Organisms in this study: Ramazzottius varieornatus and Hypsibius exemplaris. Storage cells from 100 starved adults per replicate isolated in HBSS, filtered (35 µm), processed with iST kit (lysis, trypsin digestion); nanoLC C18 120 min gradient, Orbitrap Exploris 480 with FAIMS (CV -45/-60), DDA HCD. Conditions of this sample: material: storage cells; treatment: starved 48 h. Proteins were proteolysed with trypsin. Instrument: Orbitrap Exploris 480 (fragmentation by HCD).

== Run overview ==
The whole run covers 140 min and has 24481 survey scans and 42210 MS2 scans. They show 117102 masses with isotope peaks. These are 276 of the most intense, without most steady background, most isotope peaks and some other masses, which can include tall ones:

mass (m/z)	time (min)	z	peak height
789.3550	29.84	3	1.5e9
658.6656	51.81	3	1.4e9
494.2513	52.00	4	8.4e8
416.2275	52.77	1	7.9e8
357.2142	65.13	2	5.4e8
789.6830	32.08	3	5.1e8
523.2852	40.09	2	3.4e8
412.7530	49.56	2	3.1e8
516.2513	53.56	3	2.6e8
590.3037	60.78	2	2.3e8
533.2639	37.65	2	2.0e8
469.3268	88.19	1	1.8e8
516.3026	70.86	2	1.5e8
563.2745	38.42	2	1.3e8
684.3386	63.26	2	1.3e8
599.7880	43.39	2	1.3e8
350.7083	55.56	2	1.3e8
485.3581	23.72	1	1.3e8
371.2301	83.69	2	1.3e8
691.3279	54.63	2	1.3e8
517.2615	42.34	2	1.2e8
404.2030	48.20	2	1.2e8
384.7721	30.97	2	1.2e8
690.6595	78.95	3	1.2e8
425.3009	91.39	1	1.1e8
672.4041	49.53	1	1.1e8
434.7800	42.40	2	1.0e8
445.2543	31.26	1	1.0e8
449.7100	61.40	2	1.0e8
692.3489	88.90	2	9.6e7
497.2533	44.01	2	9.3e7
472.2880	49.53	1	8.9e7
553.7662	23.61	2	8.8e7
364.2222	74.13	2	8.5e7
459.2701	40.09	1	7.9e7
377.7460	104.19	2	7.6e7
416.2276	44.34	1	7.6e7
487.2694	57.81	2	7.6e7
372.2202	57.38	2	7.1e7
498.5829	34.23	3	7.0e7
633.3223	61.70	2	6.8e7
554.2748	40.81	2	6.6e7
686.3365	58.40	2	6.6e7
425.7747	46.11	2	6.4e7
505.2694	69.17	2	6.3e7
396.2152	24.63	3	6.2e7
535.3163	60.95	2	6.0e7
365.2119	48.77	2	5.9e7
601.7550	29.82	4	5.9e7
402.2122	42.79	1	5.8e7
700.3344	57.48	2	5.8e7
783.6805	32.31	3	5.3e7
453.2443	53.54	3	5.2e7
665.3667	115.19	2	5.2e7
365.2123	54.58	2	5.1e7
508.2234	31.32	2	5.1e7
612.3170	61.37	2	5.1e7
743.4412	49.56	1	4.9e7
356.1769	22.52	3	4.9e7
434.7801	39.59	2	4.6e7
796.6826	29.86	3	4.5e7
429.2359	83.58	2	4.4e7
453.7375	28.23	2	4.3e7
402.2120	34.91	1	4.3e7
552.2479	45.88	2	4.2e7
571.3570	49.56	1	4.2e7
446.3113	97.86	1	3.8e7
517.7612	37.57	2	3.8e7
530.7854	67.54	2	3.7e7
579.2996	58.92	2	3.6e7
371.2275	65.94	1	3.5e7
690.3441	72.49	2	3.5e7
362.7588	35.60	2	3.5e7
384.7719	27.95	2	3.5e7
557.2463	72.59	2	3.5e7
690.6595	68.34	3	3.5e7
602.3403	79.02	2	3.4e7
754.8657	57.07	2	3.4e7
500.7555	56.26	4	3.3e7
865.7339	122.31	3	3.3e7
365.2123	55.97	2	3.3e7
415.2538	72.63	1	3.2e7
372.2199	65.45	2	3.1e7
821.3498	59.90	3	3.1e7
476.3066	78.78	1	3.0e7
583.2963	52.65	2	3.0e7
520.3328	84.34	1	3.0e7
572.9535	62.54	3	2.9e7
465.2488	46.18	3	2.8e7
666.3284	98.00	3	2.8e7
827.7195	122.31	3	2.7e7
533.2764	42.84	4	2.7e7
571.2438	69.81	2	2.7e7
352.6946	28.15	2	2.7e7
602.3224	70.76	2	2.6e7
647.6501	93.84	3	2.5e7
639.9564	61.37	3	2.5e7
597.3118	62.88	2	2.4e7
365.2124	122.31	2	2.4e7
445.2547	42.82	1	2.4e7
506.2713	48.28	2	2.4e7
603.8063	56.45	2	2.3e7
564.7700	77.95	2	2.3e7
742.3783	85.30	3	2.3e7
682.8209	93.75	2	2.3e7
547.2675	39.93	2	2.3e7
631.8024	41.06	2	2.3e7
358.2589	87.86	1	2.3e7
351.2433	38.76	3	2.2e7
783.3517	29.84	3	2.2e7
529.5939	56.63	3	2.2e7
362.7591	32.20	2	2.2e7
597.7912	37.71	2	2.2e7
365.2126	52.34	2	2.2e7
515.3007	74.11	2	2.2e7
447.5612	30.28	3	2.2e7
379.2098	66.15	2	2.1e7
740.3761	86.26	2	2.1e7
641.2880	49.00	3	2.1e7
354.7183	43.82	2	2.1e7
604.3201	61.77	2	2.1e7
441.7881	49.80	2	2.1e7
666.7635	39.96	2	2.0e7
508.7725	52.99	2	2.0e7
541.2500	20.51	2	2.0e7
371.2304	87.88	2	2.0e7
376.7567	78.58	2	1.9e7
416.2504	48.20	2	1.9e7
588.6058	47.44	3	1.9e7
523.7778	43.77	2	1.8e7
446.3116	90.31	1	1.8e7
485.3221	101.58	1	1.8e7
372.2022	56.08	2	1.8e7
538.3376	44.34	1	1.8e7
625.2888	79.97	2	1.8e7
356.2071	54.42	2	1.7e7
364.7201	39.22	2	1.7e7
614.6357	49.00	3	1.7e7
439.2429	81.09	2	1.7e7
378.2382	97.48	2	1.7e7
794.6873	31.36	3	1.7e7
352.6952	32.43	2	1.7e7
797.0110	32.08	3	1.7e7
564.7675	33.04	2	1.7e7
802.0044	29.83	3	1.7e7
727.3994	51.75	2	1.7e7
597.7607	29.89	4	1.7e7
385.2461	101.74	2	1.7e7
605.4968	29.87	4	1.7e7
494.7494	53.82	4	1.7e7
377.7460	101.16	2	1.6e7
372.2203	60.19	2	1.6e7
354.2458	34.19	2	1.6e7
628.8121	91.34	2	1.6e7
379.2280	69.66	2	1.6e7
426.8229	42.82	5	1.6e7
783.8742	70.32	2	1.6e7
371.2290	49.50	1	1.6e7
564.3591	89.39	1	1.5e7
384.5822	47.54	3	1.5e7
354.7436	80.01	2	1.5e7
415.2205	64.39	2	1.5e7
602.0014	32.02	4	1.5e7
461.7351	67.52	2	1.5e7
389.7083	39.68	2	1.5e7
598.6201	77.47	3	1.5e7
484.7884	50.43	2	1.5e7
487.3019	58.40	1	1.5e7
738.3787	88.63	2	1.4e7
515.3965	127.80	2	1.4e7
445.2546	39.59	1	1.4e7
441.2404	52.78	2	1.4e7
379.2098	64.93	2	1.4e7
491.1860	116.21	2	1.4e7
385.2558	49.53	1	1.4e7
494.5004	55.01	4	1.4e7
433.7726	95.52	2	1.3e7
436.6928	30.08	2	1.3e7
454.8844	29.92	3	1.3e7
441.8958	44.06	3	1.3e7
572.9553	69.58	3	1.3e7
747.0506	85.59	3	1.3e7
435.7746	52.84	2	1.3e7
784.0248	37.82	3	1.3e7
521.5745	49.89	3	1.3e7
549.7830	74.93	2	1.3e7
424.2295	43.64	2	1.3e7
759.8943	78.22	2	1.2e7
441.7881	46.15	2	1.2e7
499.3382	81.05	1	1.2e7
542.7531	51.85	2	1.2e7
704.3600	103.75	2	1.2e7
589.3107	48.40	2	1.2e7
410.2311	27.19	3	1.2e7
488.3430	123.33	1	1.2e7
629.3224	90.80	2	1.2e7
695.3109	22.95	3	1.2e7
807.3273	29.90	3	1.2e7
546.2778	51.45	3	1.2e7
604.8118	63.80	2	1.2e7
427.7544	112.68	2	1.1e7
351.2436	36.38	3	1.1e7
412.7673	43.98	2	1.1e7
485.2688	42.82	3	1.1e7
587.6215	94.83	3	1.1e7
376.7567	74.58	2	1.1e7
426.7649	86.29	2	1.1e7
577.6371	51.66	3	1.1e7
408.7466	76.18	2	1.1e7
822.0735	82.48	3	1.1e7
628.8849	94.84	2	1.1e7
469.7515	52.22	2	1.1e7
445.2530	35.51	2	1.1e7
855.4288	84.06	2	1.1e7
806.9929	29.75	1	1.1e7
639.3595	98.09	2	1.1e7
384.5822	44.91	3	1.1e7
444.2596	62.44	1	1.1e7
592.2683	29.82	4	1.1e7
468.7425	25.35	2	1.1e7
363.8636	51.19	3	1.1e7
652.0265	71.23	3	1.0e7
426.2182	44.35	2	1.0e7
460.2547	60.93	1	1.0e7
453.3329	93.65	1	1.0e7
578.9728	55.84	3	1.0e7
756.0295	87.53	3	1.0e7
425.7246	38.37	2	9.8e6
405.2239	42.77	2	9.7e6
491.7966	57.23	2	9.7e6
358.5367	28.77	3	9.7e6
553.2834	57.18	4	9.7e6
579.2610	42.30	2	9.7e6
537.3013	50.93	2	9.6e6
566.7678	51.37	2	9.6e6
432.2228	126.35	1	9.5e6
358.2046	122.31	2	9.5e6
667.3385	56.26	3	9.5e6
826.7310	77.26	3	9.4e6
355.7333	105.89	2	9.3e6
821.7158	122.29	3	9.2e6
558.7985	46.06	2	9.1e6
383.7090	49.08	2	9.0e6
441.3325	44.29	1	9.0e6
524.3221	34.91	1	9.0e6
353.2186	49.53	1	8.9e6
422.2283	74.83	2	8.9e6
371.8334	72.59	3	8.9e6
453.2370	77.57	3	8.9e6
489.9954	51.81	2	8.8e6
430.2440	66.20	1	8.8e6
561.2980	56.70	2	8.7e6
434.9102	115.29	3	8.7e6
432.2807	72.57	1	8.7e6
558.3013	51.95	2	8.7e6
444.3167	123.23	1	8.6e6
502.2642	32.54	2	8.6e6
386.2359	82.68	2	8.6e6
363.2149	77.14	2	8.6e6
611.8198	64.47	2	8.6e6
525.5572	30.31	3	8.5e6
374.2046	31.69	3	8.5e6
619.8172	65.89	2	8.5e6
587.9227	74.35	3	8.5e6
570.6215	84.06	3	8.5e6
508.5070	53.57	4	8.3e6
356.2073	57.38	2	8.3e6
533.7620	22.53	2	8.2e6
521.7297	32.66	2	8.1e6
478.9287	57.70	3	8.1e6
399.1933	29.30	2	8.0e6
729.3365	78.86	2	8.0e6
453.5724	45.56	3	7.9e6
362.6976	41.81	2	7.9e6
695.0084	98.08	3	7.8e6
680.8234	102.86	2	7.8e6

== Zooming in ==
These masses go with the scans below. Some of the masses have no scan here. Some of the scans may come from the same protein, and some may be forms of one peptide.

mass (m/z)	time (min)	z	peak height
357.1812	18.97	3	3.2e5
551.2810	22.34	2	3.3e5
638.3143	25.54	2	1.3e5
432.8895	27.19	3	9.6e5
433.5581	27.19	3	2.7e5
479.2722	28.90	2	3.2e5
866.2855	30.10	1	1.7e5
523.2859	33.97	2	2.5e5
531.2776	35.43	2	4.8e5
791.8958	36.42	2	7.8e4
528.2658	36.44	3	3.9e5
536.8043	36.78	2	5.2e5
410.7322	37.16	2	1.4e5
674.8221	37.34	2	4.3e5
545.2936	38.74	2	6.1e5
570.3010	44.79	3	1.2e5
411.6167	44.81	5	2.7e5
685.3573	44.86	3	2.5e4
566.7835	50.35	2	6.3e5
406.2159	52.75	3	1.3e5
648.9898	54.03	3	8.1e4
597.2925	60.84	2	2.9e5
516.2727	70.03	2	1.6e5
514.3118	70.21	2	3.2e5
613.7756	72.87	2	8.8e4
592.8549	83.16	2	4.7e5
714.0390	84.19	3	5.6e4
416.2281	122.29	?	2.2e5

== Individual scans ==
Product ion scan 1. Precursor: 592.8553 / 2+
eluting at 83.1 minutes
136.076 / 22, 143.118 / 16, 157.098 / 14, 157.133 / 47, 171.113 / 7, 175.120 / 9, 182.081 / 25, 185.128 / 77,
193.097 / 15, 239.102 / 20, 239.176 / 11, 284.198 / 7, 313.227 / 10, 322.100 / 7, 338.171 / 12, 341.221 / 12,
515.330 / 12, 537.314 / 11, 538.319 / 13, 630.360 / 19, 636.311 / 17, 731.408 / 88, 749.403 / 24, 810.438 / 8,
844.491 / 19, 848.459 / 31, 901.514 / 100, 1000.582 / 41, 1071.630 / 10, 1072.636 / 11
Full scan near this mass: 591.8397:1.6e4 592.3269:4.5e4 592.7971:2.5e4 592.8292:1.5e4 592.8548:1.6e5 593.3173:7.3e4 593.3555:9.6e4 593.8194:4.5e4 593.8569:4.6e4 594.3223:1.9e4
Suggested sequence: LAVGITDNLIR
Est. probability: 0.99
Competing matches: none in contention
From: cystathionine gamma-lyase (BV898_10651, A0A1W0WIU2)
Ions assigned:
136.076 / 22 "n/a", 143.118 / 16 "int AV-CO", 157.098 / 14 "int VG", 157.133 / 47 "a2", 171.113 / 7 "int AV", 175.120 / 9 "y1", 182.081 / 25 "n/a", 185.128 / 77 "b2",
193.097 / 15 "n/a", 239.102 / 20 "n/a", 239.176 / 11 "n/a", 284.198 / 7 "b3", 313.227 / 10 "a4", 322.100 / 7 "n/a", 338.171 / 12 "n/a", 341.221 / 12 "b4",
515.330 / 12 "y4", 537.314 / 11 "n/a", 538.319 / 13 "n/a", 630.360 / 19 "y5", 636.311 / 17 "n/a", 731.408 / 88 "y6", 749.403 / 24 "n/a", 810.438 / 8 "n/a",
844.491 / 19 "y7", 848.459 / 31 "n/a", 901.514 / 100 "y8", 1000.582 / 41 "y9", 1071.630 / 10 "y10", 1072.636 / 11 "y10 M+1"

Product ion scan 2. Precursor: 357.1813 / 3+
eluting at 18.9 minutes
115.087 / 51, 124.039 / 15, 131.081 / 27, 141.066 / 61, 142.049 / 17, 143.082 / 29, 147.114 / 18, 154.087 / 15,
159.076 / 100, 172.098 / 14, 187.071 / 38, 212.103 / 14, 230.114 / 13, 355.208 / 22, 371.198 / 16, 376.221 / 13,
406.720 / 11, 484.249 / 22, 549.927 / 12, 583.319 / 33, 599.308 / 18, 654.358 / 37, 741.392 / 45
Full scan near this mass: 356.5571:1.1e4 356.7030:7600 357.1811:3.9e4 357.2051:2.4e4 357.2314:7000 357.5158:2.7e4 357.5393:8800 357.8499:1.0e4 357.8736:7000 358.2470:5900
Suggested sequence: GEAASAVEHAK
Est. probability: 0.99
Competing matches: none in contention
From: Uncharacterized protein (BV898_09756, A0A1W0WLN1)
Ions assigned:
115.087 / 51 "int AA-CO", 124.039 / 15 "n/a", 131.081 / 27 "n/a", 141.066 / 61 "n/a", 142.049 / 17 "n/a", 143.082 / 29 "int AA", 147.114 / 18 "y1", 154.087 / 15 "n/a",
159.076 / 100 "a2", 172.098 / 14 "n/a", 187.071 / 38 "b2", 212.103 / 14 "n/a", 230.114 / 13 "a3", 355.208 / 22 "y3", 371.198 / 16 "y7^2+", 376.221 / 13 "n/a",
406.720 / 11 "y8^2+", 484.249 / 22 "y4", 549.927 / 12 "n/a", 583.319 / 33 "y5", 599.308 / 18 "n/a", 654.358 / 37 "y6", 741.392 / 45 "y7"

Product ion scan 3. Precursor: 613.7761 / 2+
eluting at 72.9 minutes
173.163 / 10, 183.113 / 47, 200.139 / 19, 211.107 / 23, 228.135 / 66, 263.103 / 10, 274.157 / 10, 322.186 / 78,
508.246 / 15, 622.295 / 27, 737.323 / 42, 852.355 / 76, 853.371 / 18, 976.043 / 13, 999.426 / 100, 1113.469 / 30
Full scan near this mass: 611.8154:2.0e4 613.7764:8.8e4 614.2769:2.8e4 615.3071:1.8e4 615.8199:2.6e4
Suggested sequence: LNFDDNADFR
Est. probability: 0.99
Competing matches: none in contention
From: Succinate--CoA ligase [ADP-forming] subunit beta, mitochondrial (BV898_16361, A0A9X6ND13)
Ions assigned:
173.163 / 10 "n/a", 183.113 / 47 "n/a", 200.139 / 19 "a2", 211.107 / 23 "b2-NH3", 228.135 / 66 "b2", 263.103 / 10 "int FD", 274.157 / 10 "n/a", 322.186 / 78 "y2",
508.246 / 15 "y4", 622.295 / 27 "y5", 737.323 / 42 "y6", 852.355 / 76 "y7", 853.371 / 18 "n/a", 976.043 / 13 "n/a", 999.426 / 100 "y8", 1113.469 / 30 "y9"

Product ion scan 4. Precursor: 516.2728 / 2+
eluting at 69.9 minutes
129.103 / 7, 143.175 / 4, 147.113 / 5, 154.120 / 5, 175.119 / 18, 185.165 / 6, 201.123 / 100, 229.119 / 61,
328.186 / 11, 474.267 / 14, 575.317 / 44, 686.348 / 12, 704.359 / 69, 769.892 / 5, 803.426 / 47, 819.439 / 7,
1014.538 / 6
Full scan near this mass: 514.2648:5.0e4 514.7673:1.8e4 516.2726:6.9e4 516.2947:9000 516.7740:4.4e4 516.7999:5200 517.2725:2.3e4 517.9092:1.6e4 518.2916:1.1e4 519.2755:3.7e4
Suggested sequence: DLVETAIDR
Est. probability: 0.98
Competing matches: none in contention
From: Uncharacterized protein (BV898_05814, A0A1W0WYK1)
Ions assigned:
129.103 / 7 "n/a", 143.175 / 4 "n/a", 147.113 / 5 "n/a", 154.120 / 5 "n/a", 175.119 / 18 "y1", 185.165 / 6 "n/a", 201.123 / 100 "a2", 229.119 / 61 "b2",
328.186 / 11 "b3", 474.267 / 14 "y4", 575.317 / 44 "y5", 686.348 / 12 "y6-H2O", 704.359 / 69 "y6", 769.892 / 5 "n/a", 803.426 / 47 "y7", 819.439 / 7 "n/a",
1014.538 / 6 "n/a"

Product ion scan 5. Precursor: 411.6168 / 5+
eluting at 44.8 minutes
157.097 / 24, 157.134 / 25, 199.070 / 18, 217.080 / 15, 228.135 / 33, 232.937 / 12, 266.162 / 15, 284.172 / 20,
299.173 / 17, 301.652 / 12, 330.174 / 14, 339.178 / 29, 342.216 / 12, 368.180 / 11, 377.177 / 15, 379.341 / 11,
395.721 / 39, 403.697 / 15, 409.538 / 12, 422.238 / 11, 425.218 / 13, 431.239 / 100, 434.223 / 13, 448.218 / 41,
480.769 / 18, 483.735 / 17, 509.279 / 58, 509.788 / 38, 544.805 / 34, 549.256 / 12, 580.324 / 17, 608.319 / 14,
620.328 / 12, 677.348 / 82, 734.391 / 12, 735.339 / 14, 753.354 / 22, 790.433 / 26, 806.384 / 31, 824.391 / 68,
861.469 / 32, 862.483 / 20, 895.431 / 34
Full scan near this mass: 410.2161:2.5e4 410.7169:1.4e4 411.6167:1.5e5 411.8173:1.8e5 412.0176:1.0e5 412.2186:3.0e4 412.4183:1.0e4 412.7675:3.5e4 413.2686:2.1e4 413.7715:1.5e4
Suggested sequence: AAGGHTLSEAAAGVALGHQAHK
Est. probability: 0.99
Competing matches: none in contention
From: Glycine zipper domain-containing protein (RvY_10343-1, A0A1D1VCG1, Ramazzottius varieornatus)
Ions assigned:
157.097 / 24 "int GV", 157.134 / 25 "n/a", 199.070 / 18 "int SE-H2O", 217.080 / 15 "int SE", 228.135 / 33 "int AGV", 232.937 / 12 "n/a", 266.162 / 15 "y2-H2O", 284.172 / 20 "y2",
299.173 / 17 "int AAGV", 301.652 / 12 "n/a", 330.174 / 14 "n/a", 339.178 / 29 "y6^2+", 342.216 / 12 "n/a", 368.180 / 11 "n/a", 377.177 / 15 "n/a", 379.341 / 11 "n/a",
395.721 / 39 "y7^2+", 403.697 / 15 "b9-H2O^2+", 409.538 / 12 "n/a", 422.238 / 11 "n/a", 425.218 / 13 "n/a", 431.239 / 100 "y8^2+", 434.223 / 13 "n/a", 448.218 / 41 "b10^2+",
480.769 / 18 "y9^2+", 483.735 / 17 "b11^2+", 509.279 / 58 "y10^2+", 509.788 / 38 "n/a", 544.805 / 34 "y11^2+", 549.256 / 12 "n/a", 580.324 / 17 "y12^2+", 608.319 / 14 "b7",
620.328 / 12 "y5", 677.348 / 82 "y6", 734.391 / 12 "n/a", 735.339 / 14 "n/a", 753.354 / 22 "n/a", 790.433 / 26 "y7", 806.384 / 31 "b9-H2O", 824.391 / 68 "b9",
861.469 / 32 "y8", 862.483 / 20 "n/a", 895.431 / 34 "b10"

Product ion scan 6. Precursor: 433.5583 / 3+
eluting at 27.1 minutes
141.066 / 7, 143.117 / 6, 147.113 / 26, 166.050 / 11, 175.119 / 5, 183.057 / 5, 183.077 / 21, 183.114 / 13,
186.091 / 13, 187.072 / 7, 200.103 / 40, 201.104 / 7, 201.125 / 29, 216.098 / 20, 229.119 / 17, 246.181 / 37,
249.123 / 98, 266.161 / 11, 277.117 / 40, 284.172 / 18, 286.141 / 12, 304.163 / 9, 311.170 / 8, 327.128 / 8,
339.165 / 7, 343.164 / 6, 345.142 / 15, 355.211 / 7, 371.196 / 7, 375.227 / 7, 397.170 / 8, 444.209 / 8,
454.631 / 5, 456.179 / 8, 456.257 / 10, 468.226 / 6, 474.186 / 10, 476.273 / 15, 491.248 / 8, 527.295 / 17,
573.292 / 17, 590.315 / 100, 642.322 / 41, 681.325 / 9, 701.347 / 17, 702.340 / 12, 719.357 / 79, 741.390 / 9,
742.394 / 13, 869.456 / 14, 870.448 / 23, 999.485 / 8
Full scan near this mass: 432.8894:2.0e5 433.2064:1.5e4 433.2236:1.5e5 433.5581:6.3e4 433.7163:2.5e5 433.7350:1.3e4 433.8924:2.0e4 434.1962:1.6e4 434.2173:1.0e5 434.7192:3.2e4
Suggested sequence: AQVEGAVDATAHK as its M+2 isotope
Est. probability: 0.99
Competing matches: none in contention
From: Uncharacterized protein (BV898_09756, A0A1W0WLN1)
Ions assigned:
141.066 / 7 "n/a", 143.117 / 6 "n/a", 147.113 / 26 "y1", 166.050 / 11 "n/a", 175.119 / 5 "n/a", 183.057 / 5 "n/a", 183.077 / 21 "b2-NH3", 183.114 / 13 "n/a",
186.091 / 13 "n/a", 187.072 / 7 "n/a", 200.103 / 40 "b2", 201.104 / 7 "n/a", 201.125 / 29 "n/a", 216.098 / 20 "n/a", 229.119 / 17 "n/a", 246.181 / 37 "n/a",
249.123 / 98 "n/a", 266.161 / 11 "y2-H2O", 277.117 / 40 "n/a", 284.172 / 18 "y2", 286.141 / 12 "int VEG", 304.163 / 9 "n/a", 311.170 / 8 "n/a", 327.128 / 8 "n/a",
339.165 / 7 "n/a", 343.164 / 6 "int GAVD", 345.142 / 15 "n/a", 355.211 / 7 "y3", 371.196 / 7 "y7^2+", 375.227 / 7 "n/a", 397.170 / 8 "n/a", 444.209 / 8 "n/a",
454.631 / 5 "n/a", 456.179 / 8 "n/a", 456.257 / 10 "y4", 468.226 / 6 "n/a", 474.186 / 10 "n/a", 476.273 / 15 "n/a", 491.248 / 8 "n/a", 527.295 / 17 "y5",
573.292 / 17 "n/a", 590.315 / 100 "n/a", 642.322 / 41 "y6", 681.325 / 9 "n/a", 701.347 / 17 "n/a", 702.340 / 12 "n/a", 719.357 / 79 "n/a", 741.390 / 9 "y7",
742.394 / 13 "y7 M+1", 869.456 / 14 "y9", 870.448 / 23 "n/a", 999.485 / 8 "n/a"

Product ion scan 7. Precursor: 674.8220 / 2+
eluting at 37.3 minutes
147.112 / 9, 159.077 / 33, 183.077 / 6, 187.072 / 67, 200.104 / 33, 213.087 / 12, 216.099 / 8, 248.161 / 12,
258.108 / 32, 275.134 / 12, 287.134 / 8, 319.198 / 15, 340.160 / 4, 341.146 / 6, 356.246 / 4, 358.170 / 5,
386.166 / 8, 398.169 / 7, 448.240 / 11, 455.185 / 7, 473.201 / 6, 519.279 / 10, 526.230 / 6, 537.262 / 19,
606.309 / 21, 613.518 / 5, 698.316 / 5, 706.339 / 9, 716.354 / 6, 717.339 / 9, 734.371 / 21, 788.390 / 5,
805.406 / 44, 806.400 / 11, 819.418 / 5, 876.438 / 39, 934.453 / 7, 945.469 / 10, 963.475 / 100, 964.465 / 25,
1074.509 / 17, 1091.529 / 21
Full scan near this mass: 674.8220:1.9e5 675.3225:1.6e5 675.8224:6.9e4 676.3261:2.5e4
Suggested sequence: DAAQSAAQSAEATK
Est. probability: 0.99
Competing matches: none in contention
From: Uncharacterized protein (BV898_09756, A0A1W0WLN1)
Ions assigned:
147.112 / 9 "y1", 159.077 / 33 "a2", 183.077 / 6 "n/a", 187.072 / 67 "b2", 200.104 / 33 "int AQ", 213.087 / 12 "n/a", 216.099 / 8 "int QS", 248.161 / 12 "y2",
258.108 / 32 "b3", 275.134 / 12 "n/a", 287.134 / 8 "int AQS", 319.198 / 15 "y3", 340.160 / 4 "n/a", 341.146 / 6 "n/a", 356.246 / 4 "n/a", 358.170 / 5 "a4",
386.166 / 8 "b4", 398.169 / 7 "n/a", 448.240 / 11 "y4", 455.185 / 7 "b5-H2O", 473.201 / 6 "b5", 519.279 / 10 "y5", 526.230 / 6 "b6-H2O", 537.262 / 19 "y11-H2O^2+",
606.309 / 21 "y6", 613.518 / 5 "n/a", 698.316 / 5 "n/a", 706.339 / 9 "n/a", 716.354 / 6 "y7-H2O", 717.339 / 9 "y7-NH3", 734.371 / 21 "y7", 788.390 / 5 "y8-NH3",
805.406 / 44 "y8", 806.400 / 11 "n/a", 819.418 / 5 "n/a", 876.438 / 39 "y9", 934.453 / 7 "n/a", 945.469 / 10 "y10-H2O", 963.475 / 100 "y10", 964.465 / 25 "n/a",
1074.509 / 17 "y11-NH3", 1091.529 / 21 "y11"

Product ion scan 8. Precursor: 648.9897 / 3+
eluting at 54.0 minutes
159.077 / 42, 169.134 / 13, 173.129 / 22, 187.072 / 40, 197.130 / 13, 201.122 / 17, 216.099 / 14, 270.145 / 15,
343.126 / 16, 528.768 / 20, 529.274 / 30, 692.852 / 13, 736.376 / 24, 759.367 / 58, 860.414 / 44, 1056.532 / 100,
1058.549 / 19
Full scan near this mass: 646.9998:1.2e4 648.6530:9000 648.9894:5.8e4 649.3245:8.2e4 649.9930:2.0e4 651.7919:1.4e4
Suggested sequence: GESSLSLSQPVTPDEDRK
Est. probability: 0.90
Competing matches: none in contention
From: Uridine phosphorylase 2 (BV898_02362, A0A1W0X7W8)
Ions assigned:
159.077 / 42 "a2", 169.134 / 13 "int PV-CO", 173.129 / 22 "int SL-CO", 187.072 / 40 "b2", 197.130 / 13 "int PV", 201.122 / 17 "int SL", 216.099 / 14 "int SQ", 270.145 / 15 "n/a",
343.126 / 16 "b4-H2O", 528.768 / 20 "y9^2+", 529.274 / 30 "y4-H2O", 692.852 / 13 "y12^2+", 736.376 / 24 "y13^2+", 759.367 / 58 "y6", 860.414 / 44 "y7", 1056.532 / 100 "y9",
1058.549 / 19 "n/a"

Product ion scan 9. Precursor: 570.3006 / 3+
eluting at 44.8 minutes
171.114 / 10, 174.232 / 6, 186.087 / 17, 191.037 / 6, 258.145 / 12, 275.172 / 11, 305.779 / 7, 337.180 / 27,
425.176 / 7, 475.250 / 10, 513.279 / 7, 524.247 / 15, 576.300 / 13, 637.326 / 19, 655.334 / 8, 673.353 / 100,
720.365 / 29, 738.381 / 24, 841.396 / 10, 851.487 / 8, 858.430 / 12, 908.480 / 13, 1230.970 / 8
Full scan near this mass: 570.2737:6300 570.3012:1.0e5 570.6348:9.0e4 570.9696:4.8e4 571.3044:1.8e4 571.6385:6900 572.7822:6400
Suggested sequence: VSHAEITLGQPTAEQK
Est. probability: 0.99
Competing matches: none in contention
From: Uncharacterized protein (BV898_09756, A0A1W0WLN1)
Ions assigned:
171.114 / 10 "int LG", 174.232 / 6 "n/a", 186.087 / 17 "int GQ", 191.037 / 6 "n/a", 258.145 / 12 "y2-NH3", 275.172 / 11 "y2", 305.779 / 7 "n/a", 337.180 / 27 "y6^2+",
425.176 / 7 "int SHAE", 475.250 / 10 "y4", 513.279 / 7 "n/a", 524.247 / 15 "b5", 576.300 / 13 "y5", 637.326 / 19 "b6", 655.334 / 8 "n/a", 673.353 / 100 "y6",
720.365 / 29 "b7-H2O", 738.381 / 24 "b7", 841.396 / 10 "n/a", 851.487 / 8 "n/a", 858.430 / 12 "y8", 908.480 / 13 "b9", 1230.970 / 8 "n/a"

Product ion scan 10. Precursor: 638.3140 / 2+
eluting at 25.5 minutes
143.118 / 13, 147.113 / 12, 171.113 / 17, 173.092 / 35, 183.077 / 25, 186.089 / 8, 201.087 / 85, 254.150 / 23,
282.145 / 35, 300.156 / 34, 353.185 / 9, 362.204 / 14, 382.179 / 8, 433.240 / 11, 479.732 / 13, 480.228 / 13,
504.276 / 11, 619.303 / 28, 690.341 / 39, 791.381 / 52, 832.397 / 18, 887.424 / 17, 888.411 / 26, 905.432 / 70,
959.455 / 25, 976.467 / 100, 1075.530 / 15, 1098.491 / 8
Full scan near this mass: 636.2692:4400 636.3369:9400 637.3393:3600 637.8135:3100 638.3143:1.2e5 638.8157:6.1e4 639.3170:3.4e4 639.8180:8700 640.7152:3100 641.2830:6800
Suggested sequence: EAVANTADAASQK
Est. probability: 0.99
Competing matches: none in contention
From: Uncharacterized protein (BV898_09756, A0A1W0WLN1)
Ions assigned:
143.118 / 13 "int AV-CO", 147.113 / 12 "y1", 171.113 / 17 "int AV", 173.092 / 35 "a2", 183.077 / 25 "b2-H2O", 186.089 / 8 "int AN", 201.087 / 85 "b2", 254.150 / 23 "n/a",
282.145 / 35 "b3-H2O", 300.156 / 34 "b3", 353.185 / 9 "b4-H2O", 362.204 / 14 "y3", 382.179 / 8 "n/a", 433.240 / 11 "y4", 479.732 / 13 "y10-H2O^2+", 480.228 / 13 "y10-NH3^2+",
504.276 / 11 "y5", 619.303 / 28 "y6", 690.341 / 39 "y7", 791.381 / 52 "y8", 832.397 / 18 "n/a", 887.424 / 17 "y9-H2O", 888.411 / 26 "y9-NH3", 905.432 / 70 "y9",
959.455 / 25 "y10-NH3", 976.467 / 100 "y10", 1075.530 / 15 "y11", 1098.491 / 8 "n/a"

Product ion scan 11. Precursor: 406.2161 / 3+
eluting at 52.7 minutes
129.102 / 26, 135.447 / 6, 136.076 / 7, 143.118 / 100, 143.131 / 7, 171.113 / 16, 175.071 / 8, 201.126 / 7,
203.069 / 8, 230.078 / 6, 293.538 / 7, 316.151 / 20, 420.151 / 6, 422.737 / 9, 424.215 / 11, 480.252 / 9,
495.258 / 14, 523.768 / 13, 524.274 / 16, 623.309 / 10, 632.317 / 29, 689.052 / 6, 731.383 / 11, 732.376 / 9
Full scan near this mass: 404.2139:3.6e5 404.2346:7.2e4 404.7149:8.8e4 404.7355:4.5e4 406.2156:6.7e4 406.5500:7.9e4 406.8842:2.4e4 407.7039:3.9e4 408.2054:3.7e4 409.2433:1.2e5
Suggested sequence: AVSDLVHAYNK
Est. probability: 0.99
Competing matches: none in contention
From: cystathionine gamma-lyase (BV898_10651, A0A1W0WIU2)
Ions assigned:
129.102 / 26 "y1-H2O", 135.447 / 6 "n/a", 136.076 / 7 "Y immonium", 143.118 / 100 "a2", 143.131 / 7 "n/a", 171.113 / 16 "b2", 175.071 / 8 "int SD-CO", 201.126 / 7 "n/a",
203.069 / 8 "int SD", 230.078 / 6 "n/a", 293.538 / 7 "n/a", 316.151 / 20 "int SDL", 420.151 / 6 "n/a", 422.737 / 9 "y7^2+", 424.215 / 11 "y3", 480.252 / 9 "y8^2+",
495.258 / 14 "y4", 523.768 / 13 "y9^2+", 524.274 / 16 "y9^2+ M+1", 623.309 / 10 "n/a", 632.317 / 29 "y5", 689.052 / 6 "n/a", 731.383 / 11 "y6", 732.376 / 9 "n/a"

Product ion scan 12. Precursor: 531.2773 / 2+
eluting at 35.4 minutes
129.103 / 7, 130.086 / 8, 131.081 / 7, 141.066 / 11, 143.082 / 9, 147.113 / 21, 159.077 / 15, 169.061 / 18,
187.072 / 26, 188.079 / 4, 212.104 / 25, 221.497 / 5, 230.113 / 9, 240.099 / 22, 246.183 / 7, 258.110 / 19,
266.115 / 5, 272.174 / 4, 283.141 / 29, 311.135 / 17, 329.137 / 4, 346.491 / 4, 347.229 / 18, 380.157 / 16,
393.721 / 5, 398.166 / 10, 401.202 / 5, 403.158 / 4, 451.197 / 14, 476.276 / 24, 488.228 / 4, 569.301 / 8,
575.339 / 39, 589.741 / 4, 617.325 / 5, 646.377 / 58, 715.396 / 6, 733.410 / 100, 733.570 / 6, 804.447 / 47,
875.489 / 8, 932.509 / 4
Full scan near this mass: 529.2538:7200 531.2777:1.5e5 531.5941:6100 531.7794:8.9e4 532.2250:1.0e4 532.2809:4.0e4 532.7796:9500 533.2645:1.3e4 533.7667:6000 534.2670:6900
Suggested sequence: EGAASAVETVK
Est. probability: 0.99
Competing matches: none in contention
From: Uncharacterized protein (BV898_09756, A0A1W0WLN1)
Ions assigned:
129.103 / 7 "y1-H2O", 130.086 / 8 "y1-NH3", 131.081 / 7 "n/a", 141.066 / 11 "n/a", 143.082 / 9 "int AA", 147.113 / 21 "y1", 159.077 / 15 "a2", 169.061 / 18 "b2-H2O",
187.072 / 26 "b2", 188.079 / 4 "n/a", 212.104 / 25 "n/a", 221.497 / 5 "n/a", 230.113 / 9 "a3", 240.099 / 22 "b3-H2O", 246.183 / 7 "y2", 258.110 / 19 "b3",
266.115 / 5 "n/a", 272.174 / 4 "n/a", 283.141 / 29 "n/a", 311.135 / 17 "b4-H2O", 329.137 / 4 "n/a", 346.491 / 4 "n/a", 347.229 / 18 "y3", 380.157 / 16 "n/a",
393.721 / 5 "y8-H2O^2+", 398.166 / 10 "b5-H2O", 401.202 / 5 "int AVET", 403.158 / 4 "n/a", 451.197 / 14 "n/a", 476.276 / 24 "y4", 488.228 / 4 "n/a", 569.301 / 8 "n/a",
575.339 / 39 "y5", 589.741 / 4 "n/a", 617.325 / 5 "n/a", 646.377 / 58 "y6", 715.396 / 6 "y7-H2O", 733.410 / 100 "y7", 733.570 / 6 "n/a", 804.447 / 47 "y8",
875.489 / 8 "y9", 932.509 / 4 "y10"

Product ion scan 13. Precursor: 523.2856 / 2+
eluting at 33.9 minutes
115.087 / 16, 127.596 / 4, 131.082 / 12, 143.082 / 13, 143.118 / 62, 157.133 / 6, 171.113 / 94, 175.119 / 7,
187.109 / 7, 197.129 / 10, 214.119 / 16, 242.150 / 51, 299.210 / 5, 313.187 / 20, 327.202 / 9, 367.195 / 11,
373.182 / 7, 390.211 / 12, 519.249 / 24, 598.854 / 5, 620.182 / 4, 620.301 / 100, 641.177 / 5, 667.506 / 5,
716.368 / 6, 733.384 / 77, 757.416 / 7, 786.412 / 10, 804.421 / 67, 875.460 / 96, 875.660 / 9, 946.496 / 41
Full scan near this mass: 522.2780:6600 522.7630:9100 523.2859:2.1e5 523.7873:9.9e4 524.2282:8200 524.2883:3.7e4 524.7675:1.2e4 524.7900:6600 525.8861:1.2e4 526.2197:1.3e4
Suggested sequence: VAAALTENTR
Est. probability: 0.99
Competing matches: none in contention
From: cystathionine gamma-lyase (BV898_10651, A0A1W0WIU2)
Ions assigned:
115.087 / 16 "int AA-CO", 127.596 / 4 "n/a", 131.082 / 12 "n/a", 143.082 / 13 "int AA", 143.118 / 62 "a2", 157.133 / 6 "n/a", 171.113 / 94 "b2", 175.119 / 7 "y1",
187.109 / 7 "n/a", 197.129 / 10 "n/a", 214.119 / 16 "int AAA", 242.150 / 51 "b3", 299.210 / 5 "n/a", 313.187 / 20 "b4", 327.202 / 9 "int AAAL", 367.195 / 11 "y6^2+",
373.182 / 7 "y3-NH3", 390.211 / 12 "y3", 519.249 / 24 "y4", 598.854 / 5 "n/a", 620.182 / 4 "n/a", 620.301 / 100 "y5", 641.177 / 5 "n/a", 667.506 / 5 "n/a",
716.368 / 6 "n/a", 733.384 / 77 "y6", 757.416 / 7 "n/a", 786.412 / 10 "y7-H2O", 804.421 / 67 "y7", 875.460 / 96 "y8", 875.660 / 9 "n/a", 946.496 / 41 "y9"

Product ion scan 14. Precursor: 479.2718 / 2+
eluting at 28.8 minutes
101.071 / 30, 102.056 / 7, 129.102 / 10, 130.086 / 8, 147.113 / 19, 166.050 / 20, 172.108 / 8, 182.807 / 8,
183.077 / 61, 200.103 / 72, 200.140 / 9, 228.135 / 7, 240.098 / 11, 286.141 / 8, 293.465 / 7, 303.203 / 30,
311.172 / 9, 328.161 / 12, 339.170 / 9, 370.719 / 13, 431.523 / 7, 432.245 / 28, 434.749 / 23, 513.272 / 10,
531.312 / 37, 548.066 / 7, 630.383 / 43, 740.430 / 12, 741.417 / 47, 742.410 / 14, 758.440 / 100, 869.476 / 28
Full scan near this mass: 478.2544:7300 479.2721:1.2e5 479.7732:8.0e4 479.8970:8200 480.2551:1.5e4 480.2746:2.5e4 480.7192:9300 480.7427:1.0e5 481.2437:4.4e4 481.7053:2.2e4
Suggested sequence: AQQVVEGVK
Est. probability: 0.99
Competing matches: none in contention
From: Uncharacterized protein (BV898_09756, A0A1W0WLN1)
Ions assigned:
101.071 / 30 "Q immonium", 102.056 / 7 "E immonium", 129.102 / 10 "y1-H2O", 130.086 / 8 "y1-NH3", 147.113 / 19 "y1", 166.050 / 20 "n/a", 172.108 / 8 "a2", 182.807 / 8 "n/a",
183.077 / 61 "b2-NH3", 200.103 / 72 "b2", 200.140 / 9 "int QV-CO", 228.135 / 7 "int QV", 240.098 / 11 "n/a", 286.141 / 8 "int VEG", 293.465 / 7 "n/a", 303.203 / 30 "y3",
311.172 / 9 "n/a", 328.161 / 12 "b3", 339.170 / 9 "n/a", 370.719 / 13 "y7-H2O^2+", 431.523 / 7 "n/a", 432.245 / 28 "y4", 434.749 / 23 "y8-H2O^2+", 513.272 / 10 "n/a",
531.312 / 37 "y5", 548.066 / 7 "n/a", 630.383 / 43 "y6", 740.430 / 12 "y7-H2O", 741.417 / 47 "y7-NH3", 742.410 / 14 "n/a", 758.440 / 100 "y7", 869.476 / 28 "y8-NH3"

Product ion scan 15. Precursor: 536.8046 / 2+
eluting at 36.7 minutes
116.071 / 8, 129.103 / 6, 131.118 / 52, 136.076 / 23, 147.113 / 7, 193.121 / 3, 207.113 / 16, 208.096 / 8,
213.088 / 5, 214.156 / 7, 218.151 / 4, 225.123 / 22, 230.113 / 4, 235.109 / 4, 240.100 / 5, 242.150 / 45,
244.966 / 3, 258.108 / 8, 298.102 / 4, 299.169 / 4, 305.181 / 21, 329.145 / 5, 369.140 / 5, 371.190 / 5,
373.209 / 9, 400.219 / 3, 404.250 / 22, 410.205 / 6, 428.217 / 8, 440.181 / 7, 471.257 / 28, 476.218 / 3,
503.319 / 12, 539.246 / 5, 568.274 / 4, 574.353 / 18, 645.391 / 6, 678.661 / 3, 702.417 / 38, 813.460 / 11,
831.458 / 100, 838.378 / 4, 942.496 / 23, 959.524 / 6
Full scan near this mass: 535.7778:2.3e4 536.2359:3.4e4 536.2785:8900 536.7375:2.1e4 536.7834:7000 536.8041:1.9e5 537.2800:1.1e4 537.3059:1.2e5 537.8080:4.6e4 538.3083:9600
Suggested sequence: LQEGAAVVSAK
Est. probability: 0.99
Competing matches: none in contention
From: Uncharacterized protein (BV898_09756, A0A1W0WLN1)
Ions assigned:
116.071 / 8 "n/a", 129.103 / 6 "y1-H2O", 131.118 / 52 "n/a", 136.076 / 23 "n/a", 147.113 / 7 "y1", 193.121 / 3 "n/a", 207.113 / 16 "n/a", 208.096 / 8 "n/a",
213.088 / 5 "n/a", 214.156 / 7 "a2", 218.151 / 4 "y2", 225.123 / 22 "b2-NH3", 230.113 / 4 "int QE-CO", 235.109 / 4 "n/a", 240.100 / 5 "int QE-H2O", 242.150 / 45 "b2",
244.966 / 3 "n/a", 258.108 / 8 "int QE", 298.102 / 4 "n/a", 299.169 / 4 "int GAAV", 305.181 / 21 "y3", 329.145 / 5 "int EGAA", 369.140 / 5 "n/a", 371.190 / 5 "b3",
373.209 / 9 "n/a", 400.219 / 3 "a4", 404.250 / 22 "y4", 410.205 / 6 "b4-H2O", 428.217 / 8 "b4", 440.181 / 7 "n/a", 471.257 / 28 "y10-H2O^2+", 476.218 / 3 "n/a",
503.319 / 12 "y5", 539.246 / 5 "n/a", 568.274 / 4 "n/a", 574.353 / 18 "y6", 645.391 / 6 "y7", 678.661 / 3 "n/a", 702.417 / 38 "y8", 813.460 / 11 "y9-H2O",
831.458 / 100 "y9", 838.378 / 4 "n/a", 942.496 / 23 "y10-NH3", 959.524 / 6 "y10"

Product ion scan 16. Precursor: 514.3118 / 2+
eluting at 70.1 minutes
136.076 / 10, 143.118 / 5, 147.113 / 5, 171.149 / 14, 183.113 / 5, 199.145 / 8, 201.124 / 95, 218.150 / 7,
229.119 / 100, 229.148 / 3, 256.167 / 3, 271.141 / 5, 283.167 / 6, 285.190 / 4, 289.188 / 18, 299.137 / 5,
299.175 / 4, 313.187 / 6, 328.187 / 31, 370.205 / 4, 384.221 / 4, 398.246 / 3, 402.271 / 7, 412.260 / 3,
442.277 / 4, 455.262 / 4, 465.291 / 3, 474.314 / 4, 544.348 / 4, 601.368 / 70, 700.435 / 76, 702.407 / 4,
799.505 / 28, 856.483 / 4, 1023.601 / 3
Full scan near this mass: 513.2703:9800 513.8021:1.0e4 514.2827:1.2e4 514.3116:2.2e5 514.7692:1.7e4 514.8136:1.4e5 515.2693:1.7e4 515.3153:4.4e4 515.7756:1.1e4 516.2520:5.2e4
Suggested sequence: DLVVGAAIAAK
Est. probability: 0.99
Competing matches: none in contention
From: Uncharacterized protein (BV898_09756, A0A1W0WLN1)
Ions assigned:
136.076 / 10 "n/a", 143.118 / 5 "n/a", 147.113 / 5 "y1", 171.149 / 14 "int VV-CO", 183.113 / 5 "n/a", 199.145 / 8 "int VV", 201.124 / 95 "a2", 218.150 / 7 "y2",
229.119 / 100 "b2", 229.148 / 3 "n/a", 256.167 / 3 "int VVG", 271.141 / 5 "n/a", 283.167 / 6 "n/a", 285.190 / 4 "n/a", 289.188 / 18 "y3", 299.137 / 5 "n/a",
299.175 / 4 "n/a", 313.187 / 6 "int GAAI", 328.187 / 31 "b3", 370.205 / 4 "n/a", 384.221 / 4 "n/a", 398.246 / 3 "n/a", 402.271 / 7 "y4", 412.260 / 3 "n/a",
442.277 / 4 "n/a", 455.262 / 4 "n/a", 465.291 / 3 "n/a", 474.314 / 4 "n/a", 544.348 / 4 "y6", 601.368 / 70 "y7", 700.435 / 76 "y8", 702.407 / 4 "n/a",
799.505 / 28 "y9", 856.483 / 4 "n/a", 1023.601 / 3 "n/a"

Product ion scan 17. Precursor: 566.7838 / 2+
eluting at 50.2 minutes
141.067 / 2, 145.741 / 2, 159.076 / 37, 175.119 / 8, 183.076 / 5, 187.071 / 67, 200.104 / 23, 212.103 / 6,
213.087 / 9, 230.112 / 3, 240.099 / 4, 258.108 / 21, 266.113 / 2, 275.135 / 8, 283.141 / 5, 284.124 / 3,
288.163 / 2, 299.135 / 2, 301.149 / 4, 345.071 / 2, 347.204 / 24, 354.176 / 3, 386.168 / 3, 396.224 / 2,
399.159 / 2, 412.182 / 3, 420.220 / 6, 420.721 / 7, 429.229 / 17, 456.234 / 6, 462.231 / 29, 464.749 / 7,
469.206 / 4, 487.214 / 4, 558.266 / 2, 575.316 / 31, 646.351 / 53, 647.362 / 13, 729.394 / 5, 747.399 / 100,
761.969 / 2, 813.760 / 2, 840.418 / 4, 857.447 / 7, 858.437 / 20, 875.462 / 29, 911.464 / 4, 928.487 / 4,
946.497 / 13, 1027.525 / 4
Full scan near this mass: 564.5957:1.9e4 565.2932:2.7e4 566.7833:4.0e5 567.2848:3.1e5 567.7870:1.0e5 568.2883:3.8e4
Suggested sequence: DAAQTAIDATR
Est. probability: 0.99
Competing matches: none in contention
From: Uncharacterized protein (BV898_09756, A0A1W0WLN1)
Ions assigned:
141.067 / 2 "n/a", 145.741 / 2 "n/a", 159.076 / 37 "a2", 175.119 / 8 "y1", 183.076 / 5 "n/a", 187.071 / 67 "b2", 200.104 / 23 "int AQ", 212.103 / 6 "n/a",
213.087 / 9 "n/a", 230.112 / 3 "a3", 240.099 / 4 "b3-H2O", 258.108 / 21 "b3", 266.113 / 2 "n/a", 275.135 / 8 "n/a", 283.141 / 5 "int AQT-H2O", 284.124 / 3 "n/a",
288.163 / 2 "y5^2+", 299.135 / 2 "n/a", 301.149 / 4 "int AQT", 345.071 / 2 "n/a", 347.204 / 24 "y3", 354.176 / 3 "n/a", 386.168 / 3 "b4", 396.224 / 2 "n/a",
399.159 / 2 "n/a", 412.182 / 3 "n/a", 420.220 / 6 "n/a", 420.721 / 7 "n/a", 429.229 / 17 "y8-H2O^2+", 456.234 / 6 "n/a", 462.231 / 29 "y4", 464.749 / 7 "y9-H2O^2+",
469.206 / 4 "b5-H2O", 487.214 / 4 "b5", 558.266 / 2 "precursor-NH3^2+", 575.316 / 31 "y5", 646.351 / 53 "y6", 647.362 / 13 "n/a", 729.394 / 5 "y7-H2O", 747.399 / 100 "y7",
761.969 / 2 "n/a", 813.760 / 2 "n/a", 840.418 / 4 "n/a", 857.447 / 7 "y8-H2O", 858.437 / 20 "y8-NH3", 875.462 / 29 "y8", 911.464 / 4 "n/a", 928.487 / 4 "y9-H2O",
946.497 / 13 "y9", 1027.525 / 4 "n/a"

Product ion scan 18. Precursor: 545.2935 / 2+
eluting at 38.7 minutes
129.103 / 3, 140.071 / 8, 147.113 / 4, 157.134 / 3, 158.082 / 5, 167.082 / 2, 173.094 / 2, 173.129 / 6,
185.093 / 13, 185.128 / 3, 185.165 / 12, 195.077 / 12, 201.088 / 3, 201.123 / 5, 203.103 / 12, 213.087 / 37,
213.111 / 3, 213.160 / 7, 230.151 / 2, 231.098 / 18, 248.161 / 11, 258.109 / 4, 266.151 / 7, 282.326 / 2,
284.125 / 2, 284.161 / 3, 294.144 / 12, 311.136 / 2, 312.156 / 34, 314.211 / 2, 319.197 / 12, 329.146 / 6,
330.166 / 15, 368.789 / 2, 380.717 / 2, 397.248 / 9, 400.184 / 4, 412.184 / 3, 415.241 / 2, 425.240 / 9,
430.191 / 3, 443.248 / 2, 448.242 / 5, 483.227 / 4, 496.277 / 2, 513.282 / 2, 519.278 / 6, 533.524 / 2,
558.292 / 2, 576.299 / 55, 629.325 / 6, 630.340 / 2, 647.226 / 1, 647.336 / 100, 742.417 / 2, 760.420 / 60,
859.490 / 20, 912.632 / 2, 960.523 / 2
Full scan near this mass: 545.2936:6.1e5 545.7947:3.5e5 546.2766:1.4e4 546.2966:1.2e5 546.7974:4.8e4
Suggested sequence: ETVIAGAEATK
Est. probability: 0.99
Competing matches: none in contention
From: Uncharacterized protein (BV898_09756, A0A1W0WLN1)
Ions assigned:
129.103 / 3 "y1-H2O", 140.071 / 8 "n/a", 147.113 / 4 "y1", 157.134 / 3 "int IA-CO", 158.082 / 5 "n/a", 167.082 / 2 "n/a", 173.094 / 2 "int AT", 173.129 / 6 "int TV-CO",
185.093 / 13 "n/a", 185.128 / 3 "int IA", 185.165 / 12 "int VI-CO", 195.077 / 12 "n/a", 201.088 / 3 "int AE", 201.123 / 5 "int TV", 203.103 / 12 "a2", 213.087 / 37 "b2-H2O",
213.111 / 3 "n/a", 213.160 / 7 "int VI", 230.151 / 2 "y2-H2O", 231.098 / 18 "b2", 248.161 / 11 "y2", 258.109 / 4 "int GAE", 266.151 / 7 "n/a", 282.326 / 2 "n/a",
284.125 / 2 "n/a", 284.161 / 3 "n/a", 294.144 / 12 "n/a", 311.136 / 2 "n/a", 312.156 / 34 "b3-H2O", 314.211 / 2 "n/a", 319.197 / 12 "y3", 329.146 / 6 "int AGAE",
330.166 / 15 "b3", 368.789 / 2 "n/a", 380.717 / 2 "y8^2+", 397.248 / 9 "n/a", 400.184 / 4 "n/a", 412.184 / 3 "n/a", 415.241 / 2 "n/a", 425.240 / 9 "b4-H2O",
430.191 / 3 "n/a", 443.248 / 2 "b4", 448.242 / 5 "y4", 483.227 / 4 "n/a", 496.277 / 2 "b5-H2O", 513.282 / 2 "n/a", 519.278 / 6 "y5", 533.524 / 2 "n/a",
558.292 / 2 "y6-H2O", 576.299 / 55 "y6", 629.325 / 6 "y7-H2O", 630.340 / 2 "n/a", 647.226 / 1 "n/a", 647.336 / 100 "y7", 742.417 / 2 "y8-H2O", 760.420 / 60 "y8",
859.490 / 20 "y9", 912.632 / 2 "n/a", 960.523 / 2 "n/a"

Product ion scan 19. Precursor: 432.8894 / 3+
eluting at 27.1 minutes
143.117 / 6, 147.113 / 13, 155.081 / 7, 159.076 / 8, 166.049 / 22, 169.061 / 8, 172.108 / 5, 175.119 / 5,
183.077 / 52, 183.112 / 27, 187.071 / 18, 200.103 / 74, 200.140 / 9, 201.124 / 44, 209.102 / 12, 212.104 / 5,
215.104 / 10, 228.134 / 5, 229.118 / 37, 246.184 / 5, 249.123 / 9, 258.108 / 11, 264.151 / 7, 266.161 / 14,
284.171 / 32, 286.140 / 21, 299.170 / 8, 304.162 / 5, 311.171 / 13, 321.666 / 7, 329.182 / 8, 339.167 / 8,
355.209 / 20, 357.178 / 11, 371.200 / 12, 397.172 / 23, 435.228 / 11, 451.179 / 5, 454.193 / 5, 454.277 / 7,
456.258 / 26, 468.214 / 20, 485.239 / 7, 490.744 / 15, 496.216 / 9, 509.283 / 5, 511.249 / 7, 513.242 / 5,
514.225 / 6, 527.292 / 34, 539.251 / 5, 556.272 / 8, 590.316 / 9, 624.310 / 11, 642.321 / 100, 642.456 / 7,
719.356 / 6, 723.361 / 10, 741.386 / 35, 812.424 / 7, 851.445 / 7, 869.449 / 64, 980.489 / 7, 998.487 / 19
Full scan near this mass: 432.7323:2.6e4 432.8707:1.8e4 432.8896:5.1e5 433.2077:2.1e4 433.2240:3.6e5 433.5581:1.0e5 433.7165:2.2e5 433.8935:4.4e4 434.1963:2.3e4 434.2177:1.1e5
Suggested sequence: AQVEGAVDATAHK
Est. probability: 0.99
Competing matches: none in contention
From: Uncharacterized protein (BV898_09756, A0A1W0WLN1)
Ions assigned:
143.117 / 6 "n/a", 147.113 / 13 "y1", 155.081 / 7 "n/a", 159.076 / 8 "int EG-CO", 166.049 / 22 "n/a", 169.061 / 8 "int EG-H2O", 172.108 / 5 "a2", 175.119 / 5 "n/a",
183.077 / 52 "b2-NH3", 183.112 / 27 "n/a", 187.071 / 18 "int EG", 200.103 / 74 "b2", 200.140 / 9 "int QV-CO", 201.124 / 44 "int VE-CO", 209.102 / 12 "int AH", 212.104 / 5 "n/a",
215.104 / 10 "int VD", 228.134 / 5 "int QV", 229.118 / 37 "int VE", 246.184 / 5 "n/a", 249.123 / 9 "n/a", 258.108 / 11 "int EGA", 264.151 / 7 "y5^2+", 266.161 / 14 "y2-H2O",
284.171 / 32 "y2", 286.140 / 21 "int VEG", 299.170 / 8 "b3", 304.162 / 5 "n/a", 311.171 / 13 "n/a", 321.666 / 7 "y6^2+", 329.182 / 8 "n/a", 339.167 / 8 "int QVE-H2O",
355.209 / 20 "y3", 357.178 / 11 "int QVE", 371.200 / 12 "y7^2+", 397.172 / 23 "n/a", 435.228 / 11 "y9^2+", 451.179 / 5 "n/a", 454.193 / 5 "n/a", 454.277 / 7 "n/a",
456.258 / 26 "y4", 468.214 / 20 "b5-NH3", 485.239 / 7 "b5", 490.744 / 15 "y10-H2O^2+", 496.216 / 9 "n/a", 509.283 / 5 "y5-H2O", 511.249 / 7 "n/a", 513.242 / 5 "n/a",
514.225 / 6 "n/a", 527.292 / 34 "y5", 539.251 / 5 "b6-NH3", 556.272 / 8 "b6", 590.316 / 9 "n/a", 624.310 / 11 "y6-H2O", 642.321 / 100 "y6", 642.456 / 7 "n/a",
719.356 / 6 "n/a", 723.361 / 10 "n/a", 741.386 / 35 "y7", 812.424 / 7 "y8", 851.445 / 7 "y9-H2O", 869.449 / 64 "y9", 980.489 / 7 "y10-H2O", 998.487 / 19 "y10"

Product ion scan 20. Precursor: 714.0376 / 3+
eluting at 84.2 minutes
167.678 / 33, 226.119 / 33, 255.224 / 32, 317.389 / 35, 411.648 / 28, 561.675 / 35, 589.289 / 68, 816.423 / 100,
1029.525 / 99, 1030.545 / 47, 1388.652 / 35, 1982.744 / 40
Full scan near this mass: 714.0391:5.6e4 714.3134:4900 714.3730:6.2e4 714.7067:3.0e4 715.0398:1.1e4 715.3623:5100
Suggested sequence: ATQGPALIGSSQGGVNIEDVAR
Est. probability: 0.60
Competing matches: another sequence or form, 0.40
From: Succinate--CoA ligase [ADP-forming] subunit beta, mitochondrial (BV898_16361, A0A9X6ND13), if the peptide is right
Ions assigned:
167.678 / 33 "n/a", 226.119 / 33 "int GPA", 255.224 / 32 "n/a", 317.389 / 35 "n/a", 411.648 / 28 "n/a", 561.675 / 35 "n/a", 589.289 / 68 "y5", 816.423 / 100 "y7",
1029.525 / 99 "y10", 1030.545 / 47 "n/a", 1388.652 / 35 "y14", 1982.744 / 40 "n/a"

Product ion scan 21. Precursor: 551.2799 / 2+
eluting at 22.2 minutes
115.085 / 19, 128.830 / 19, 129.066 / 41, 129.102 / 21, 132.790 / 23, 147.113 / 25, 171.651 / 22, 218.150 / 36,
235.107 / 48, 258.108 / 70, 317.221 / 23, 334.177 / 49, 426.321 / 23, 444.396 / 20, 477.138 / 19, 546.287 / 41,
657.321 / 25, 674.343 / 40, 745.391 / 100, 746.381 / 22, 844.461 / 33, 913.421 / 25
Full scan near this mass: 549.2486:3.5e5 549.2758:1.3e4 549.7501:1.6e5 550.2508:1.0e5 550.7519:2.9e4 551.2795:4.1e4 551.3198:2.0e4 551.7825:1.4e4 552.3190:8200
Suggested sequence: AGEVAQAAQEK
Est. probability: 0.95
Competing matches: none in contention
From: Uncharacterized protein (BV898_09756, A0A1W0WLN1)
Ions assigned:
115.085 / 19 "n/a", 128.830 / 19 "n/a", 129.066 / 41 "b2", 129.102 / 21 "y1-H2O", 132.790 / 23 "n/a", 147.113 / 25 "y1", 171.651 / 22 "n/a", 218.150 / 36 "n/a",
235.107 / 48 "n/a", 258.108 / 70 "b3", 317.221 / 23 "n/a", 334.177 / 49 "n/a", 426.321 / 23 "n/a", 444.396 / 20 "n/a", 477.138 / 19 "n/a", 546.287 / 41 "y5",
657.321 / 25 "y6-NH3", 674.343 / 40 "y6", 745.391 / 100 "y7", 746.381 / 22 "n/a", 844.461 / 33 "y8", 913.421 / 25 "n/a"

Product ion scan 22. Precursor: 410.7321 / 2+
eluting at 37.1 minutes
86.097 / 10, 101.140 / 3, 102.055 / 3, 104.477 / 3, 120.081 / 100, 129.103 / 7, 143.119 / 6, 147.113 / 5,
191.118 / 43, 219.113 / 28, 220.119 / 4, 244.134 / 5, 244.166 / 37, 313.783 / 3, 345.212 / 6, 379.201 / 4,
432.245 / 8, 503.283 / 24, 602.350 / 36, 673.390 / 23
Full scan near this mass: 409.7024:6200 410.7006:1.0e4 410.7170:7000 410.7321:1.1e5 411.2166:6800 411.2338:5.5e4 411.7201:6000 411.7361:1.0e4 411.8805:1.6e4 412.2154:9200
Suggested sequence: FAVASTPK
Est. probability: 0.99
Competing matches: none in contention
From: Succinate--CoA ligase [ADP-forming] subunit beta, mitochondrial (BV898_16361, A0A9X6ND13)
Ions assigned:
86.097 / 10 "n/a", 101.140 / 3 "n/a", 102.055 / 3 "n/a", 104.477 / 3 "n/a", 120.081 / 100 "F immonium", 129.103 / 7 "y1-H2O", 143.119 / 6 "n/a", 147.113 / 5 "y1",
191.118 / 43 "a2", 219.113 / 28 "b2", 220.119 / 4 "n/a", 244.134 / 5 "n/a", 244.166 / 37 "y2", 313.783 / 3 "n/a", 345.212 / 6 "y3", 379.201 / 4 "n/a",
432.245 / 8 "y4", 503.283 / 24 "y5", 602.350 / 36 "y6", 673.390 / 23 "y7"

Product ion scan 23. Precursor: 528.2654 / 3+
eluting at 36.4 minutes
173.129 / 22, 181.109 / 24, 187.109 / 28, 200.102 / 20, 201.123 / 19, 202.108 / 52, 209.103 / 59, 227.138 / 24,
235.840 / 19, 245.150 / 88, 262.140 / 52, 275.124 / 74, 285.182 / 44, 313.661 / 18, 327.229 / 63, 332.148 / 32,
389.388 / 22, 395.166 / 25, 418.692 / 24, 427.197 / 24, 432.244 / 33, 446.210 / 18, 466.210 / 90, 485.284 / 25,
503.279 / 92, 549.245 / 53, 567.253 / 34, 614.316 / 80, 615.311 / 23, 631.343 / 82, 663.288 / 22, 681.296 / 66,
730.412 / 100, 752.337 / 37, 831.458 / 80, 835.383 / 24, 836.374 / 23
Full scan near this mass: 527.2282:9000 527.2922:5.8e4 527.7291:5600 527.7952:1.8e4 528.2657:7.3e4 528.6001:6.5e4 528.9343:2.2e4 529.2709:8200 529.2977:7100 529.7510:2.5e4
Suggested sequence: HAADATNATVQAGLDK
Est. probability: 0.99
Competing matches: none in contention
From: Uncharacterized protein (BV898_09756, A0A1W0WLN1)
Ions assigned:
173.129 / 22 "int TV-CO", 181.109 / 24 "a2", 187.109 / 28 "n/a", 200.102 / 20 "int QA", 201.123 / 19 "int TV", 202.108 / 52 "n/a", 209.103 / 59 "b2", 227.138 / 24 "n/a",
235.840 / 19 "n/a", 245.150 / 88 "n/a", 262.140 / 52 "y2", 275.124 / 74 "b6-H2O^2+", 285.182 / 44 "n/a", 313.661 / 18 "n/a", 327.229 / 63 "n/a", 332.148 / 32 "b7-H2O^2+",
389.388 / 22 "n/a", 395.166 / 25 "b4", 418.692 / 24 "n/a", 427.197 / 24 "b9^2+", 432.244 / 33 "y4", 446.210 / 18 "n/a", 466.210 / 90 "b5", 485.284 / 25 "n/a",
503.279 / 92 "y5", 549.245 / 53 "b6-H2O", 567.253 / 34 "b6", 614.316 / 80 "y6-NH3", 615.311 / 23 "n/a", 631.343 / 82 "y6", 663.288 / 22 "b7-H2O", 681.296 / 66 "b7",
730.412 / 100 "y7", 752.337 / 37 "b8", 831.458 / 80 "y8", 835.383 / 24 "b9-H2O", 836.374 / 23 "n/a"

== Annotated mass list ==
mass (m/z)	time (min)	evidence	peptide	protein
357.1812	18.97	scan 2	GEAASAVEHAK	Uncharacterized protein (A0A1W0WLN1)
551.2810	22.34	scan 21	AGEVAQAAQEK	Uncharacterized protein (A0A1W0WLN1)
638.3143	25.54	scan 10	EAVANTADAASQK	Uncharacterized protein (A0A1W0WLN1)
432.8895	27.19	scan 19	AQVEGAVDATAHK	Uncharacterized protein (A0A1W0WLN1)
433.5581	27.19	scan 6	AQVEGAVDATAHK as its M+2 isotope	Uncharacterized protein (A0A1W0WLN1)
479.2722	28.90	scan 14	AQQVVEGVK	Uncharacterized protein (A0A1W0WLN1)
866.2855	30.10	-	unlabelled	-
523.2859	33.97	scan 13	VAAALTENTR	cystathionine gamma-lyase (A0A1W0WIU2)
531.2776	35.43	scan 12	EGAASAVETVK	Uncharacterized protein (A0A1W0WLN1)
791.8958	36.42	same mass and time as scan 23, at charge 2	HAADATNATVQAGLDK	Uncharacterized protein (A0A1W0WLN1)
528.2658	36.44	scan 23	HAADATNATVQAGLDK	Uncharacterized protein (A0A1W0WLN1)
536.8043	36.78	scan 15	LQEGAAVVSAK	Uncharacterized protein (A0A1W0WLN1)
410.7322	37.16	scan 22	FAVASTPK	Succinate--CoA ligase [ADP-forming] subunit beta, mitochondrial (A0A9X6ND13)
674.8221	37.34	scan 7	DAAQSAAQSAEATK	Uncharacterized protein (A0A1W0WLN1)
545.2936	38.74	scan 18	ETVIAGAEATK	Uncharacterized protein (A0A1W0WLN1)
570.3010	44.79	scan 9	VSHAEITLGQPTAEQK	Uncharacterized protein (A0A1W0WLN1)
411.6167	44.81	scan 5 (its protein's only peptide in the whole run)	AAGGHTLSEAAAGVALGHQAHK	Glycine zipper domain-containing protein (A0A1D1VCG1) (rests on one peptide)
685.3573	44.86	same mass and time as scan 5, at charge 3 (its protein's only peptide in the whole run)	AAGGHTLSEAAAGVALGHQAHK	Glycine zipper domain-containing protein (A0A1D1VCG1) (rests on one peptide)
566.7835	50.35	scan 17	DAAQTAIDATR	Uncharacterized protein (A0A1W0WLN1)
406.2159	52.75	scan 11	AVSDLVHAYNK	cystathionine gamma-lyase (A0A1W0WIU2)
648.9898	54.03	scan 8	GESSLSLSQPVTPDEDRK	Uridine phosphorylase 2 (A0A1W0X7W8)
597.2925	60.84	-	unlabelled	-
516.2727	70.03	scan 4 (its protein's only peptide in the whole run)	DLVETAIDR	Uncharacterized protein (A0A1W0WYK1) (rests on one peptide)
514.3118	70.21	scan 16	DLVVGAAIAAK	Uncharacterized protein (A0A1W0WLN1)
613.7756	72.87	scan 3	LNFDDNADFR	Succinate--CoA ligase [ADP-forming] subunit beta, mitochondrial (A0A9X6ND13)
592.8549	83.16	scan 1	LAVGITDNLIR	cystathionine gamma-lyase (A0A1W0WIU2)
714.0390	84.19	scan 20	ATQGPALIGSSQGGVNIEDVAR (uncertain)	Succinate--CoA ligase [ADP-forming] subunit beta, mitochondrial (A0A9X6ND13), if the peptide is right
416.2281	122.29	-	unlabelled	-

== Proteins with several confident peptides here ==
- Scans 1, 11 and 13: 3 peptides of cystathionine gamma-lyase (BV898_10651, A0A1W0WIU2). These scans cover residues 137-146, 165-175 and 360-370 of its 395 residues.
- Scans 2, 6, 7, 9, 10, 12, 14, 15, 16, 17, 18, 19, 21 and 23: 13 peptides of Uncharacterized protein (BV898_09756, A0A1W0WLN1). These scans cover residues 68-83, 89-99, 106-116, 122-134, 197-219, 326-336, 366-376, 501-535 and 549-575 of its 641 residues.
- Scans 3 and 22: 2 peptides of Succinate--CoA ligase [ADP-forming] subunit beta, mitochondrial (BV898_16361, A0A9X6ND13). These scans cover residues 60-67 and 260-269 of its 448 residues. Scan 20 may belong here too.